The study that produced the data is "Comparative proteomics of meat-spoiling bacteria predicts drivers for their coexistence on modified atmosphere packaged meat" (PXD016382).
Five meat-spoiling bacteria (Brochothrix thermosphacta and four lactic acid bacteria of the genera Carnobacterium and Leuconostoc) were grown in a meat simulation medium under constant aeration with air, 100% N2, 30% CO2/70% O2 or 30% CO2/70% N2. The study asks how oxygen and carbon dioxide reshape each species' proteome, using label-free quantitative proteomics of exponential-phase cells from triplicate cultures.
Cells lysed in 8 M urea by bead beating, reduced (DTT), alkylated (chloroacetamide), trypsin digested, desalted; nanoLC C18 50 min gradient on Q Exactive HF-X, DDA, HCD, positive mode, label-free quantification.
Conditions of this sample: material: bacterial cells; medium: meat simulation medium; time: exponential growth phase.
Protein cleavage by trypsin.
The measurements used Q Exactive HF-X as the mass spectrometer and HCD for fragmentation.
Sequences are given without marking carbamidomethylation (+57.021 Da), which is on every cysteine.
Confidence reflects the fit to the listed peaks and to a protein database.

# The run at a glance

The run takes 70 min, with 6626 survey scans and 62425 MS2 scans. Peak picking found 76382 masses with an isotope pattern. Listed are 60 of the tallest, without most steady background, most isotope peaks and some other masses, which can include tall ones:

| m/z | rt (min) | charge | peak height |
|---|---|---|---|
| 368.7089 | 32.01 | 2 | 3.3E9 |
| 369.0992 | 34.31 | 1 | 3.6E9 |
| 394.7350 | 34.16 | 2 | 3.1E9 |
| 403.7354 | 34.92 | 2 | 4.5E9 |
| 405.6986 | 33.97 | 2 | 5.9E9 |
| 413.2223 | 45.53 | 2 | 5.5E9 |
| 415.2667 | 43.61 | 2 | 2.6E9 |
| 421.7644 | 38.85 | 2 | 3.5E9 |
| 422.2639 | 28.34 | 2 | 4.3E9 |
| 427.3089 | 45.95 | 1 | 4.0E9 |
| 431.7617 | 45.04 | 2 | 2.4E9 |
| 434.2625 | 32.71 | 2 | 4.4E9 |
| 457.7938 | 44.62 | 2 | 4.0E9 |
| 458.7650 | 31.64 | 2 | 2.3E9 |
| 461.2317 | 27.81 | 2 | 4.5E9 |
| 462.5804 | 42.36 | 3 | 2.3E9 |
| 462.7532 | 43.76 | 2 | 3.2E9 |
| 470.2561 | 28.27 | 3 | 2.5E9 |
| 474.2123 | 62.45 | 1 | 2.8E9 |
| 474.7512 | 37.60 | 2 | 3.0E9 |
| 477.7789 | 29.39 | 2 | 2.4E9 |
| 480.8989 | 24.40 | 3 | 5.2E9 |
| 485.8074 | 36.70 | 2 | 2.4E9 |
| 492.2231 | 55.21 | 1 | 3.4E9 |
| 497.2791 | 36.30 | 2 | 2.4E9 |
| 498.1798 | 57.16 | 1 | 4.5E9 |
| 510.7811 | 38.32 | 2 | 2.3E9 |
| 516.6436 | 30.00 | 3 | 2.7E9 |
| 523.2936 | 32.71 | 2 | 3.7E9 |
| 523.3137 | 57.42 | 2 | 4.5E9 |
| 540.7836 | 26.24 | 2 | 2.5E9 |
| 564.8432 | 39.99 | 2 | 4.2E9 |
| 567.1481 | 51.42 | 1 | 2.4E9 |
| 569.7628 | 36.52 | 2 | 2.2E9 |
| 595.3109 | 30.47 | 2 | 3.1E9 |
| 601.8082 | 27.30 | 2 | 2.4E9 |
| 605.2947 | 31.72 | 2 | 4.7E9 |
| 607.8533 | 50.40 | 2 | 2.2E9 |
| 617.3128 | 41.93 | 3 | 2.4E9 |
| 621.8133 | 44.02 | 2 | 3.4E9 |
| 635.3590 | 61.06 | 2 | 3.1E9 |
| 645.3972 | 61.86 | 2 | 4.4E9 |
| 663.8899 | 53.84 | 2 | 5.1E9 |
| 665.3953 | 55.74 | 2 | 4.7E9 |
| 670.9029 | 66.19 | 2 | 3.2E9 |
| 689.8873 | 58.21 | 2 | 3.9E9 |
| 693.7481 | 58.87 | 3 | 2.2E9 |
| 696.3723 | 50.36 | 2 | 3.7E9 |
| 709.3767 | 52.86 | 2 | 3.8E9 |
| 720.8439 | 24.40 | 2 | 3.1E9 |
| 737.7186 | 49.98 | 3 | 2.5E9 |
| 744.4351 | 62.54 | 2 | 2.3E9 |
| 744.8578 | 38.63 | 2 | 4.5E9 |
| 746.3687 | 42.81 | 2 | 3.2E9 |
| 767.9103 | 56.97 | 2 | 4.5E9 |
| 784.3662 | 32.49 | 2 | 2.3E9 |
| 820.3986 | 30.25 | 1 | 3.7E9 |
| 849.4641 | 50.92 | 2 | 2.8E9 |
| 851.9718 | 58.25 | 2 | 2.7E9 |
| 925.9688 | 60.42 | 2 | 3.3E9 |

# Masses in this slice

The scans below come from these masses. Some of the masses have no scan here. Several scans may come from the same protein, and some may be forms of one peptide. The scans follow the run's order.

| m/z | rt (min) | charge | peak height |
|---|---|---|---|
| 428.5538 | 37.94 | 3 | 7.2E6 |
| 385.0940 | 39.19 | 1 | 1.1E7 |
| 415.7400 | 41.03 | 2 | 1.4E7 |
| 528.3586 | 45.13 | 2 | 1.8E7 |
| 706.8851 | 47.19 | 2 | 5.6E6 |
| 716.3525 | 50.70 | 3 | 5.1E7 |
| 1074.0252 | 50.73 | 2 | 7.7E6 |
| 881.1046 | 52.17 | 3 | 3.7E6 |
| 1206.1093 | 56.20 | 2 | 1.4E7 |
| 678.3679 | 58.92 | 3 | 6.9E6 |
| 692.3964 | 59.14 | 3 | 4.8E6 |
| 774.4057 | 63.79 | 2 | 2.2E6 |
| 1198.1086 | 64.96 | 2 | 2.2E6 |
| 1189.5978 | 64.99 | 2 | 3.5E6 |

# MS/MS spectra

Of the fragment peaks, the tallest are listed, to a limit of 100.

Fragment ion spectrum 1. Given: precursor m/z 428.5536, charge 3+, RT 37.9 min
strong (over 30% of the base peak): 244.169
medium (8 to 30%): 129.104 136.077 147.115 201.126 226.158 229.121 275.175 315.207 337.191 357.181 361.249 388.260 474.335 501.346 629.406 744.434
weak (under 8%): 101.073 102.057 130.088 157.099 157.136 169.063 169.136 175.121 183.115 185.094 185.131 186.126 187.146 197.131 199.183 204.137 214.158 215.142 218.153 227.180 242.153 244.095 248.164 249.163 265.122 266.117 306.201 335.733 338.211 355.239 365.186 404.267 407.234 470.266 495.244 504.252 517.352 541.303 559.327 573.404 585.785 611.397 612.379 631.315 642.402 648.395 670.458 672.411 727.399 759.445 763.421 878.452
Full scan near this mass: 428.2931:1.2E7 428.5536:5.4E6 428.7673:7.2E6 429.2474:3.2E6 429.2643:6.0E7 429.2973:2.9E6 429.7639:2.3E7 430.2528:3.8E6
Annotation:
175.12 → y1+
404.27 → y3+
517.35 → y4+
648.40 → y5+
763.42 → y6+
878.45 → y7+
504.25 → y8++
585.79 → y9++
495.24 → y8-H2O++
249.16 → a2+
102.06 → imm E
136.08 → imm Y
Best match: LYEDDMLTKR
Confidence: high
Also possible: n/a
Source protein: Transcriptional regulator CtsR (RAK27_12120, A0AAW9JRM4)
Probably mixed in: LDQILAGK, 2+, precursor 429.26. Ions: y1+ 147.12, y2+ 204.14, b2+ 229.12, y3+ 275.18, b3+ 357.18, y4+ 388.26, b4+ 470.27, y5+ 501.35, y6+ 629.41, y7+ 744.43

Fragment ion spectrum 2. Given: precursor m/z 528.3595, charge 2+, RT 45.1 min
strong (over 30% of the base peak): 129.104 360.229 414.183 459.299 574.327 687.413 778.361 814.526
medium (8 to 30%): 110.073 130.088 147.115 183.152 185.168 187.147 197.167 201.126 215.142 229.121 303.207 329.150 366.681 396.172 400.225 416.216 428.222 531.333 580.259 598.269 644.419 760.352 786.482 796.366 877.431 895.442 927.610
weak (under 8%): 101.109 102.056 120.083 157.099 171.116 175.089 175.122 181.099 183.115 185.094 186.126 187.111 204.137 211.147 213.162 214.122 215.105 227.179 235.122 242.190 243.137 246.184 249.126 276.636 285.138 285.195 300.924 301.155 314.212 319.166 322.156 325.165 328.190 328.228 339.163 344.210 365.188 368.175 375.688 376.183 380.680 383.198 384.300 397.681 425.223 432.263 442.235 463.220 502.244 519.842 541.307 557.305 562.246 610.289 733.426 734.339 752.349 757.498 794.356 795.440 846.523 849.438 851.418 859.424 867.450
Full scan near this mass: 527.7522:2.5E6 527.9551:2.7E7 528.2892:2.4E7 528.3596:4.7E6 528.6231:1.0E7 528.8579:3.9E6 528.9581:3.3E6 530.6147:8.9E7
Annotation:
175.12 → y1+
432.26 → y4+
531.33 → y5+
644.42 → y6+
757.50 → y7+
814.53 → y8+
927.61 → y9+
242.19 → b2+
101.11 → a1+
519.84 → precursor-NH3++
Best match: KIGILVGSLR
Confidence: high
Also possible: n/a
Source protein: NAD(P)H-dependent oxidoreductase (RAK27_02740, A0AAW9JMD9)
Probably mixed in: EFHPSPTVIDVGGVK, 3+, precursor 527.96. Ions: y1+ 147.12, y2+ 246.18, y3+ 303.21, y4+ 360.23, b3+ 414.18, y5+ 459.30, y6+ 574.33, b5+ 598.27, y7+ 687.41, y8+ 786.48, b8+ 895.44

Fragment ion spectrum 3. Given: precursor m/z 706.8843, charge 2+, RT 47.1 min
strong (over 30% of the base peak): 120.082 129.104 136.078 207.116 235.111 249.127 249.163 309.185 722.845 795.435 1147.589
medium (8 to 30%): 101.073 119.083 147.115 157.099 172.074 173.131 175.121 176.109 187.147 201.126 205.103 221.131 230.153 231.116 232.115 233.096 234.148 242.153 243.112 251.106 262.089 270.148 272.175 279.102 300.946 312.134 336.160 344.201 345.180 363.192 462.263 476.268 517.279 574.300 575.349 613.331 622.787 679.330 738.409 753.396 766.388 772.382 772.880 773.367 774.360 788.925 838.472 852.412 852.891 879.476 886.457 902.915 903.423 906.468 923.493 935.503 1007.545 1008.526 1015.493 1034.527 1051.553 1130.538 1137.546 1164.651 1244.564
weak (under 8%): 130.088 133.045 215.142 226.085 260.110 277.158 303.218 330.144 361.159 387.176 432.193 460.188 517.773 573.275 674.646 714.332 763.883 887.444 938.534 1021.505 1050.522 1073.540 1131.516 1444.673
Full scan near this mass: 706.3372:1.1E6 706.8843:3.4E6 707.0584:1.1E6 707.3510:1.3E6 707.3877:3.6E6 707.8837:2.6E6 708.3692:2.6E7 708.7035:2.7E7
Annotation:
147.12 → y1+
234.15 → y2+
363.19 → y3+
462.26 → y4+
575.35 → y5+
738.41 → y6+
795.44 → y7+
923.49 → y8+
1051.55 → y9+
1164.65 → y10+
249.13 → b2+
129.10 → y1-H2O+
130.09 → y1-NH3+
345.18 → y3-H2O+
906.47 → y8-NH3+
1034.53 → y9-NH3+
517.28 → y9-H2O++
517.77 → y9-NH3++
231.12 → b2-H2O+
344.20 → b3-H2O+
221.13 → a2+
101.07 → imm Q
120.08 → imm F
136.08 → imm Y
Best match: FTIQQGYLVESK
Confidence: very high
Also possible: n/a
Source protein: Transcriptional regulator CtsR (RAK27_12120, A0AAW9JRM4)

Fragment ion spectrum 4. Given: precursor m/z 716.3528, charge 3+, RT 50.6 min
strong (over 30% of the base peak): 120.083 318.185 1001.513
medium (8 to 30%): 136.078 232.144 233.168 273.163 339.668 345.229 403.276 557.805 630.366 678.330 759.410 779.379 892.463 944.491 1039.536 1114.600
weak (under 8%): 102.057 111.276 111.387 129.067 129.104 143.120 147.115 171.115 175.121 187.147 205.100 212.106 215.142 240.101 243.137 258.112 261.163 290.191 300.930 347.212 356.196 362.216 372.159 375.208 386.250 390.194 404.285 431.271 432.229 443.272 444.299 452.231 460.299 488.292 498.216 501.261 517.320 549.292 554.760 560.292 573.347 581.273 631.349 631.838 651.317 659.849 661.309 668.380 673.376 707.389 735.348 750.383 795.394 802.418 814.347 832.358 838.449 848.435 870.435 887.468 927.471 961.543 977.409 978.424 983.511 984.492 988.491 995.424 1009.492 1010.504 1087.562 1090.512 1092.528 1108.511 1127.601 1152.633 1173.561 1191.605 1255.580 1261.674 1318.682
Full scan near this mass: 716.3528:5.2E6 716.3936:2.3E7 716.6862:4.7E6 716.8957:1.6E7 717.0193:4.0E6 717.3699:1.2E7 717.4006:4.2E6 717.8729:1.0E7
Annotation:
175.12 → y1+
452.23 → y3+
581.27 → y4+
678.33 → y5+
339.67 → y5++
779.38 → y6+
390.19 → y6++
892.46 → y7+
1039.54 → y8+
1009.49 → y16++
832.36 → b7+
995.42 → b8+
498.22 → b8++
1108.51 → b9+
554.76 → b9++
1255.58 → b10+
661.31 → y5-NH3+
372.16 → b3-NH3+
814.35 → b7-H2O+
977.41 → b8-H2O+
1090.51 → b9-H2O+
102.06 → a1+
120.08 → imm F
136.08 → imm Y
Best match: EMKEQDAYIFITPEYNR
Confidence: very high
Also possible: n/a
Source protein: NAD(P)H-dependent oxidoreductase (RAK27_02740, A0AAW9JMD9)
Probably mixed in: LGFIGGQEGEVIGR, 2+, precursor 716.39. Ions: b2+ 171.12, y2+ 232.14, b3+ 318.19, y3+ 345.23, b4+ 431.27, y4+ 444.30, b5+ 488.29, y5+ 573.35, y6+ 630.37, b7+ 673.38, y7+ 759.41, b8+ 802.42, y8+ 887.47, y9+ 944.49, b10+ 988.49, y10+ 1001.51, b11+ 1087.56, y11+ 1114.60, y12+ 1261.67

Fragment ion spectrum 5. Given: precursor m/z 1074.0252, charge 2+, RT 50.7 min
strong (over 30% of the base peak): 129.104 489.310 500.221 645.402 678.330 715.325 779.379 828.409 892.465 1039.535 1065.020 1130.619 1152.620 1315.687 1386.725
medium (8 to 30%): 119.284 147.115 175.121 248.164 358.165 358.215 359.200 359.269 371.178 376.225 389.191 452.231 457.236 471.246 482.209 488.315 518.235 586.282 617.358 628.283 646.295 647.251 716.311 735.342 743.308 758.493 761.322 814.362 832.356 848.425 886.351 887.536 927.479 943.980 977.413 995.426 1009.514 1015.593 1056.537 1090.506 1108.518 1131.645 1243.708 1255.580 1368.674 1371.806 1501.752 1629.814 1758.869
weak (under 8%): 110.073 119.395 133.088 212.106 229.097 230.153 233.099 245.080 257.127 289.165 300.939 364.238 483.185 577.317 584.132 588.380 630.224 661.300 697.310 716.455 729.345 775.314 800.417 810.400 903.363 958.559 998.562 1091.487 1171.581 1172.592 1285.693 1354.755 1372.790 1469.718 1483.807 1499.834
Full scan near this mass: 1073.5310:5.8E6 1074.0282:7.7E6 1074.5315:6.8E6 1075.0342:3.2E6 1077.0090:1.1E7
The same neutral mass as scan 4, in a different charge state and at about the same time. The peaks in common include that scan's b9+, b10+, y1+, y3+, y5+, y6+, y7+ and y8+.
Annotation:
175.12 → y1+
289.17 → y2+
452.23 → y3+
678.33 → y5+
779.38 → y6+
892.47 → y7+
1039.54 → y8+
1152.62 → y9+
1315.69 → y10+
1386.73 → y11+
1501.75 → y12+
1629.81 → y13+
1758.87 → y14+
943.98 → y15++
389.19 → b3+
518.24 → b4+
646.30 → b5+
761.32 → b6+
832.36 → b7+
995.43 → b8+
1108.52 → b9+
1255.58 → b10+
1368.67 → b11+
1469.72 → b12+
661.30 → y5-NH3+
371.18 → b3-H2O+
500.22 → b4-H2O+
743.31 → b6-H2O+
977.41 → b8-H2O+
1090.51 → b9-H2O+
1091.49 → b9-NH3+
233.10 → a2+
1065.02 → precursor-H2O++
Best match: EMKEQDAYIFITPEYNR
Confidence: very high
Also possible: n/a
Source protein: NAD(P)H-dependent oxidoreductase (RAK27_02740, A0AAW9JMD9)
Probably mixed in: AANNEM[+15.9949]QQLDQEIGVLQTK, 2+, precursor 1073.54. Ions: y1+ 147.12, y2+ 248.16, b3+ 257.13, y3+ 376.23, y4+ 489.31, y5+ 588.38, y6+ 645.40, b6+ 647.25, y7+ 758.49, b7+ 775.31, y8+ 887.54, y9+ 1015.59, y10+ 1130.62, y11+ 1243.71, y13+ 1499.83

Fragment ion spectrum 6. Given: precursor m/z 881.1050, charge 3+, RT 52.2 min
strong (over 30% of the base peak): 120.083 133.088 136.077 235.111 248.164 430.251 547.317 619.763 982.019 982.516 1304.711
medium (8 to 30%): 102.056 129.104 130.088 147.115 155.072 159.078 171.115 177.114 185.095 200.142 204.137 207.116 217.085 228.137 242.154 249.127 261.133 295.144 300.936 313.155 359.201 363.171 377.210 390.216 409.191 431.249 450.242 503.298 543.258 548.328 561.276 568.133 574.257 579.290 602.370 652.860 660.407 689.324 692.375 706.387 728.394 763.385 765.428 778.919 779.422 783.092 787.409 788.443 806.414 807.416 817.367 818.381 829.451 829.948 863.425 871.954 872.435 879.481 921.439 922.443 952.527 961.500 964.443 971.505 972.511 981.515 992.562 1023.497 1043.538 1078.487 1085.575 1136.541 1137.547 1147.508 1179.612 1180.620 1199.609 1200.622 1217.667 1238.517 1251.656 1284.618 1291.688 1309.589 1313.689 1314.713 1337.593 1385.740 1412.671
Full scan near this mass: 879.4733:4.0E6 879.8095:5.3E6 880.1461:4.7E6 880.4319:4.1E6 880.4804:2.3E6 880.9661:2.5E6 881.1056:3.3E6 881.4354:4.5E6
Annotation:
390.22 → y3+
503.30 → y4+
602.37 → y5+
765.43 → y6+
879.48 → y7+
992.56 → y8+
1304.71 → y11+
652.86 → y11++
817.37 → b7+
409.19 → b7++
964.44 → b8+
1078.49 → b9+
1238.52 → b10+
619.76 → b10++
1337.59 → b11+
1309.59 → a11+
295.14 → int PSQ-H2O
313.16 → int PSQ
102.06 → imm E
120.08 → imm F
136.08 → imm Y
Best match: RSEMANQFNCVPSQINYVINTR
Confidence: very high
Also possible: n/a
Source protein: Transcriptional regulator CtsR (RAK27_12120, A0AAW9JRM4)

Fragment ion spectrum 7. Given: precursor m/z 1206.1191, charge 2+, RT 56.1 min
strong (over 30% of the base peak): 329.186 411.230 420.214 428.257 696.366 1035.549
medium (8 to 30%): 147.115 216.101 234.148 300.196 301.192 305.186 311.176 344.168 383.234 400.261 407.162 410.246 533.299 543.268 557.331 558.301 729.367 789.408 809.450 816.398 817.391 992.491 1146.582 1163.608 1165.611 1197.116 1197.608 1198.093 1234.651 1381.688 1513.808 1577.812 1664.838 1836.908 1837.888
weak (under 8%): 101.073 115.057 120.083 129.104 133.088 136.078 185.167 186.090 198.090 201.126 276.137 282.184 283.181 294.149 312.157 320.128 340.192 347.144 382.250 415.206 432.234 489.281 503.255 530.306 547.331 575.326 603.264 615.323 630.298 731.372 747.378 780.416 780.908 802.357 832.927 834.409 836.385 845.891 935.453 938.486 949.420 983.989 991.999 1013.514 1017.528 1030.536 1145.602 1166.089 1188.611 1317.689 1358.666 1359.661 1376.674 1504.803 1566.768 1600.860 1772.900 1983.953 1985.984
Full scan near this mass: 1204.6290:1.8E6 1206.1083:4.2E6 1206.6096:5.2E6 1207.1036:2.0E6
Annotation:
147.12 → y1+
234.15 → y2+
305.19 → y3+
420.21 → y4+
533.30 → y5+
696.37 → y6+
809.45 → y7+
938.49 → y8+
1035.55 → y9+
1163.61 → y10+
1234.65 → y11+
1381.69 → y12+
1577.81 → y14+
789.41 → y14++
1664.84 → y15+
832.93 → y15++
1836.91 → y17+
1983.95 → y18+
992.49 → y18++
216.10 → b2+
329.19 → b3+
428.26 → b4+
575.33 → b5+
747.38 → b7+
834.41 → b8+
1030.54 → b10+
1376.67 → b13+
129.10 → y1-H2O+
1145.60 → y10-H2O+
1146.58 → y10-NH3+
1317.69 → y12-CH4SO+
1513.81 → y14-CH4SO+
1772.90 → y17-CH4SO+
198.09 → b2-H2O+
311.18 → b3-H2O+
312.16 → b3-NH3+
410.25 → b4-H2O+
411.23 → b4-NH3+
558.30 → b5-NH3+
615.32 → b6-NH3+
729.37 → b7-H2O+
816.40 → b8-H2O+
817.39 → b8-NH3+
1013.51 → b10-NH3+
1358.67 → b13-H2O+
101.07 → a1+
301.19 → a3+
400.26 → a4+
547.33 → a5+
1197.12 → precursor-H2O++
1197.61 → precursor-NH3++
201.13 → int SL
282.18 → int SLV-H2O
300.20 → int SLV
320.13 → int FGD
340.19 → int PEL
344.17 → int PVM[+15.9949]
347.14 → int M[+15.9949]AQ
407.16 → int FGDS
415.21 → int PVM[+15.9949]A
503.26 → int PELY
543.27 → int PVM[+15.9949]AQ
731.37 → int PELYID
120.08 → imm F
136.08 → imm Y
1359.66 → b13-H2O+ iso1
Best match: QSLVFGDSPVM[+15.9949]AQPELYIDASK
Confidence: high
Also possible: n/a
Source protein: NAD(P)H-dependent oxidoreductase (RAK27_02740, A0AAW9JMD9)

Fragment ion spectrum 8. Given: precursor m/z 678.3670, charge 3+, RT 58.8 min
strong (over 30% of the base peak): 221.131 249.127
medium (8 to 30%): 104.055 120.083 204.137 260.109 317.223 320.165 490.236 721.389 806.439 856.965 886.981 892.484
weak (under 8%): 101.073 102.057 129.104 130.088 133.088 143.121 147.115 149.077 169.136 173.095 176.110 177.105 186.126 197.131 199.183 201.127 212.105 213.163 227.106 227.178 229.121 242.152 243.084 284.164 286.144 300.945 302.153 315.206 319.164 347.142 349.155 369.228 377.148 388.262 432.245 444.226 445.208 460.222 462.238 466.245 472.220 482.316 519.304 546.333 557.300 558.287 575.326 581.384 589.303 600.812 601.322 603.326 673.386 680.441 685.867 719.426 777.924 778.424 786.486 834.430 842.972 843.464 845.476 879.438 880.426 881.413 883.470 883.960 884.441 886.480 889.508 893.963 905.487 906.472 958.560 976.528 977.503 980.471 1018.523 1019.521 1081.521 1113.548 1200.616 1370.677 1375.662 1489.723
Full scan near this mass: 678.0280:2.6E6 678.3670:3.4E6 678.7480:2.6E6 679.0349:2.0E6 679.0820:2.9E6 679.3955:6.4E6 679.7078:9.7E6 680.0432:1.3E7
Annotation:
147.12 → y1+
319.16 → y3+
432.25 → y4+
673.39 → y6+
786.49 → y7+
227.18 → b2+
886.48 → b16++
129.10 → y1-H2O+
130.09 → y1-NH3+
199.18 → a2+
101.07 → imm Q
102.06 → imm E
104.06 → imm M
886.98 → b16++ iso1
Best match: LLDKAEMLDAM[+15.9949]IQIIGDK
Confidence: low
Also possible: LLDKAEM[+15.9949]LDAMIQIIGDK (very low)
Too few site-determining ions to place the modification firmly.
Source protein: Transcriptional regulator CtsR (RAK27_12120, A0AAW9JRM4)

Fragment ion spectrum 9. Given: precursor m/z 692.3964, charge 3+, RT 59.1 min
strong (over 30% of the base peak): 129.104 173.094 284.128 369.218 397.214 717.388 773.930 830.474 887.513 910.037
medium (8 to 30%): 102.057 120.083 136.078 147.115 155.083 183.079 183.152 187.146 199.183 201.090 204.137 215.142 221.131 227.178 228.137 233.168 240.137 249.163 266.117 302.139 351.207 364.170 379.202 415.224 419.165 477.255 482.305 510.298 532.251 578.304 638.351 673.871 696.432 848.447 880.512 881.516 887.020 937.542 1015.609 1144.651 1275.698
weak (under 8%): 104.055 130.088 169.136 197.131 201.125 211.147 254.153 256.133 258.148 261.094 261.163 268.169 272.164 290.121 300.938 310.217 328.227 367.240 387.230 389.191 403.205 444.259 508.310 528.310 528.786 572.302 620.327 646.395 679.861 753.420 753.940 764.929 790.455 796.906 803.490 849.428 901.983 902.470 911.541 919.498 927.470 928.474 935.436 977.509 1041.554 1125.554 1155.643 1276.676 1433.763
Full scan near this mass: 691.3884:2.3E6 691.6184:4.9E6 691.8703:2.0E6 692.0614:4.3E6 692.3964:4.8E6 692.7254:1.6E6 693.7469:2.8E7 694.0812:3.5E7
Annotation:
147.12 → y1+
204.14 → y2+
364.17 → y3+
477.26 → y4+
578.30 → y5+
790.46 → y7+
887.51 → y8+
444.26 → y8++
1015.61 → y9+
508.31 → y9++
1144.65 → y10+
1275.70 → y11+
638.35 → y11++
673.87 → y12++
1433.76 → y13+
717.39 → y13++
773.93 → y14++
830.47 → y15++
887.02 → y16++
937.54 → y17++
201.09 → b2+
302.14 → b3+
415.22 → b4+
528.31 → b5+
129.10 → y1-H2O+
130.09 → y1-NH3+
764.93 → y14-H2O++
183.08 → b2-H2O+
284.13 → b3-H2O+
397.21 → b4-H2O+
510.30 → b5-H2O+
102.06 → a1+
173.09 → a2+
387.23 → a4+
169.14 → int PV-CO
187.15 → int TL-CO
197.13 → int PV
199.18 → int LI-CO
201.13 → int LS
215.14 → int TL
227.18 → int LI
240.14 → int EK-H2O
254.15 → int LSA-H2O
258.15 → int EK
261.09 → int ME
272.16 → int LSA
290.12 → int SAM
310.22 → int PVL
328.23 → int TLI
389.19 → int MEK
403.21 → int LSAM
419.17 → int SAME
104.06 → imm M
Best match: EATLILSAMEKPVLTLCGK via the M+1 peak
Confidence: very high
Also possible: n/a
Source protein: Transcriptional regulator CtsR (RAK27_12120, A0AAW9JRM4)

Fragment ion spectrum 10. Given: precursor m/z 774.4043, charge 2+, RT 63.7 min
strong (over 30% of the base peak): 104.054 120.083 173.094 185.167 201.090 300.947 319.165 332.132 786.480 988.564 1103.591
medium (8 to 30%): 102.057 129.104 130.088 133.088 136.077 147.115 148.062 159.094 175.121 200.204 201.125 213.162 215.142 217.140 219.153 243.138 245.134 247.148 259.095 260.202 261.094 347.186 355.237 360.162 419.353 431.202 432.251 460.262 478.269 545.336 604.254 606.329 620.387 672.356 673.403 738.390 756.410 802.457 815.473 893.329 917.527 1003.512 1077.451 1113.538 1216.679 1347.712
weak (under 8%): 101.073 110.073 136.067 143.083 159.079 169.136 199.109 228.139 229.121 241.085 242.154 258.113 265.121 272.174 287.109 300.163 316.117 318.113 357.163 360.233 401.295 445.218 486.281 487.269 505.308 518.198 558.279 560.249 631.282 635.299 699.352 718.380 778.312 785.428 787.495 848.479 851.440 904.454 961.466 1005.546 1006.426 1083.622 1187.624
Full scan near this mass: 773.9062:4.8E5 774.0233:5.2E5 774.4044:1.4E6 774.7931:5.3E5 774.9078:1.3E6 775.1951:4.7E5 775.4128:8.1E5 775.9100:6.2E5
Annotation:
147.12 → y1+
319.17 → y3+
432.25 → y4+
545.34 → y5+
673.40 → y6+
786.48 → y7+
917.53 → y8+
988.56 → y9+
1103.59 → y10+
1216.68 → y11+
1347.71 → y12+
201.09 → b2+
332.13 → b3+
445.22 → b4+
560.25 → b5+
631.28 → b6+
129.10 → y1-H2O+
130.09 → y1-NH3+
173.09 → a2+
318.11 → int DAM
355.24 → int IQI
360.16 → int MLD
431.20 → int MLDA
486.28 → int MIQI
101.07 → imm Q
102.06 → imm E
104.05 → imm M
Best match: AEMLDAMIQIIGDK
Confidence: very high
Also possible: n/a
Source protein: Transcriptional regulator CtsR (RAK27_12120, A0AAW9JRM4)

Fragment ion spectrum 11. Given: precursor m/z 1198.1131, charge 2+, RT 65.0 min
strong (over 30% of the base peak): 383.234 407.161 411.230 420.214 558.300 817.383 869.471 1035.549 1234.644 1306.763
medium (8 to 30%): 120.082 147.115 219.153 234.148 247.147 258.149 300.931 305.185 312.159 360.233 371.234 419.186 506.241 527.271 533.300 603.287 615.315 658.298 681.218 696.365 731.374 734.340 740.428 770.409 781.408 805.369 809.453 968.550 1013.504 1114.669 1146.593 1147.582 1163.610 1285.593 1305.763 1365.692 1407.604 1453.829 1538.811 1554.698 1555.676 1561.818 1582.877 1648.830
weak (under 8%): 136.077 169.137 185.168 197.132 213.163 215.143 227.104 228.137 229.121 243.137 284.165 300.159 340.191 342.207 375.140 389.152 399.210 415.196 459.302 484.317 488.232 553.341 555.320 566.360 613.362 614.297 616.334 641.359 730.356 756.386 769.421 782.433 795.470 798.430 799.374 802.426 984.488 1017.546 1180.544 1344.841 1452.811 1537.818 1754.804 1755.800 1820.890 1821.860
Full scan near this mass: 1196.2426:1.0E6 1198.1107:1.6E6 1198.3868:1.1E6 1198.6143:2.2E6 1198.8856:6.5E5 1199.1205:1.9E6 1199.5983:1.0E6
Against scan 7, this peptide measures about 16.01 Da lighter. The peaks in common include scan 7's y3+, y4+, y5+, y6+, y7+, y9+, y10+ and y11+. Shifted by that mass, divided by the ion's charge: that scan's y12+ to 1365.69, y14+ to 1561.82, y14++ to 781.41, y15+ to 1648.83, y17+ to 1820.89.
Annotation:
147.12 → y1+
234.15 → y2+
305.19 → y3+
420.21 → y4+
533.30 → y5+
696.37 → y6+
809.45 → y7+
1035.55 → y9+
1163.61 → y10+
1234.64 → y11+
1365.69 → y12+
1561.82 → y14+
781.41 → y14++
1648.83 → y15+
1820.89 → y17+
984.49 → y18++
1017.55 → y9-H2O+
1146.59 → y10-NH3+
312.16 → b3-NH3+
411.23 → b4-NH3+
558.30 → b5-NH3+
615.32 → b6-NH3+
730.36 → b7-NH3+
817.38 → b8-NH3+
1013.50 → b10-NH3+
169.14 → int PV-CO
185.17 → int LV-CO
197.13 → int PV
213.16 → int LV
215.14 → int EL-CO
219.15 → int VF-CO
227.10 → int PE
229.12 → int ID
243.14 → int EL
247.15 → int VF
284.17 → int SPV
300.16 → int IDA
340.19 → int PEL
360.23 → int LVF
399.21 → int PVMA
407.16 → int FGDS
527.27 → int PVMAQ
731.37 → int PELYID
120.08 → imm F
136.08 → imm Y
Best match: QSLVFGDSPVMAQPELYIDASK
Confidence: very high
Also possible: n/a
Source protein: NAD(P)H-dependent oxidoreductase (RAK27_02740, A0AAW9JMD9)

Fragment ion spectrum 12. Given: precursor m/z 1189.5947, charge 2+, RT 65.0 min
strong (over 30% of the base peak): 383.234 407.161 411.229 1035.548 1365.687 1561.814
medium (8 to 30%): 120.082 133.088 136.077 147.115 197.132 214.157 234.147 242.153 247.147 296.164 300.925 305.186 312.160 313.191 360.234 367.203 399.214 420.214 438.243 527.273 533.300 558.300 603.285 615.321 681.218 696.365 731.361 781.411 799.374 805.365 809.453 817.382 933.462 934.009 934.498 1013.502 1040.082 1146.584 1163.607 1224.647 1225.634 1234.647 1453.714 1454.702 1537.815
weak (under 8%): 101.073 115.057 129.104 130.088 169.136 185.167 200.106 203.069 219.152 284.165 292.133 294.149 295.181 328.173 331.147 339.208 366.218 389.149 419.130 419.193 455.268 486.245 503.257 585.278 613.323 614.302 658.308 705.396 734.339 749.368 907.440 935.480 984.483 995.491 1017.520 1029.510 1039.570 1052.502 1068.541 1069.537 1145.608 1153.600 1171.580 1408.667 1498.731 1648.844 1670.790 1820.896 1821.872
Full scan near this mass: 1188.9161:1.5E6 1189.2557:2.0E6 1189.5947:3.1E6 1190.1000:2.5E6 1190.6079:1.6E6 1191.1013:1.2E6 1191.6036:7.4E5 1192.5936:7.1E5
Compared with scan 11, the neutral mass is about 17.04 Da lighter. The peaks in common include scan 11's y10+, y11+, y12+, y14+, y14++, y15+, y17+ and y18++.
Annotation:
147.12 → y1+
234.15 → y2+
305.19 → y3+
420.21 → y4+
533.30 → y5+
696.37 → y6+
809.45 → y7+
1035.55 → y9+
1163.61 → y10+
1234.65 → y11+
1365.69 → y12+
1561.81 → y14+
781.41 → y14++
1648.84 → y15+
1820.90 → y17+
984.48 → y18++
312.16 → b3+
411.23 → b4+
558.30 → b5+
615.32 → b6+
817.38 → b8+
1013.50 → b10+
129.10 → y1-H2O+
130.09 → y1-NH3+
1145.61 → y10-H2O+
1146.58 → y10-NH3+
294.15 → b3-H2O+
799.37 → b8-H2O+
995.49 → b10-H2O+
284.17 → a3+
383.23 → a4+
169.14 → int PV-CO
197.13 → int PV
200.11 → int AQ
203.07 → int DS
219.15 → int VF-CO
247.15 → int VF
328.17 → int PVM
331.15 → int MAQ
360.23 → int LVF
399.21 → int PVMA
407.16 → int FGDS
503.26 → int PELY
527.27 → int PVMAQ
101.07 → imm Q
120.08 → imm F
136.08 → imm Y
Best match: [-17.0265]-QSLVFGDSPVMAQPELYIDASK
Confidence: very high
Also possible: n/a
Source protein: NAD(P)H-dependent oxidoreductase (RAK27_02740, A0AAW9JMD9)

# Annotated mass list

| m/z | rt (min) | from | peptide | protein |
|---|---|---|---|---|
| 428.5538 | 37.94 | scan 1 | LYEDDMLTKR | Transcriptional regulator CtsR (A0AAW9JRM4) |
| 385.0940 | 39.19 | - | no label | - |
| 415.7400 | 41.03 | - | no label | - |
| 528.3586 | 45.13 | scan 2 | KIGILVGSLR | NAD(P)H-dependent oxidoreductase (A0AAW9JMD9) |
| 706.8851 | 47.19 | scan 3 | FTIQQGYLVESK | Transcriptional regulator CtsR (A0AAW9JRM4) |
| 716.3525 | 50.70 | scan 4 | EMKEQDAYIFITPEYNR | NAD(P)H-dependent oxidoreductase (A0AAW9JMD9) |
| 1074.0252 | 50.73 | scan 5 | EMKEQDAYIFITPEYNR | NAD(P)H-dependent oxidoreductase (A0AAW9JMD9) |
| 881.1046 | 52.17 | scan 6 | RSEMANQFNCVPSQINYVINTR | Transcriptional regulator CtsR (A0AAW9JRM4) |
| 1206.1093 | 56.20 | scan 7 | QSLVFGDSPVM[+15.9949]AQPELYIDASK | NAD(P)H-dependent oxidoreductase (A0AAW9JMD9) |
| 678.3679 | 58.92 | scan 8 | LLDKAEMLDAM[+15.9949]IQIIGDK (site uncertain) | Transcriptional regulator CtsR (A0AAW9JRM4) |
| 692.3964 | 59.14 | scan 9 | EATLILSAMEKPVLTLCGK via the M+1 peak | Transcriptional regulator CtsR (A0AAW9JRM4) |
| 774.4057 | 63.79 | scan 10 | AEMLDAMIQIIGDK | Transcriptional regulator CtsR (A0AAW9JRM4) |
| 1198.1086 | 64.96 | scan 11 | QSLVFGDSPVMAQPELYIDASK | NAD(P)H-dependent oxidoreductase (A0AAW9JMD9) |
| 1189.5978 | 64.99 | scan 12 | [-17.0265]-QSLVFGDSPVMAQPELYIDASK | NAD(P)H-dependent oxidoreductase (A0AAW9JMD9) |

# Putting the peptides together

- Scans 1, 3, 6, 8, 9 and 10: 6 peptides of Transcriptional regulator CtsR (RAK27_12120, A0AAW9JRM4). These scans cover residues 28-61, 75-92 and 105-133 of its 153 residues.
- Scans 2, 4, 5, 7, 11 and 12: 3 peptides of NAD(P)H-dependent oxidoreductase (RAK27_02740, A0AAW9JMD9). These scans cover residues 4-13, 64-80 and 128-149 of its 181 residues.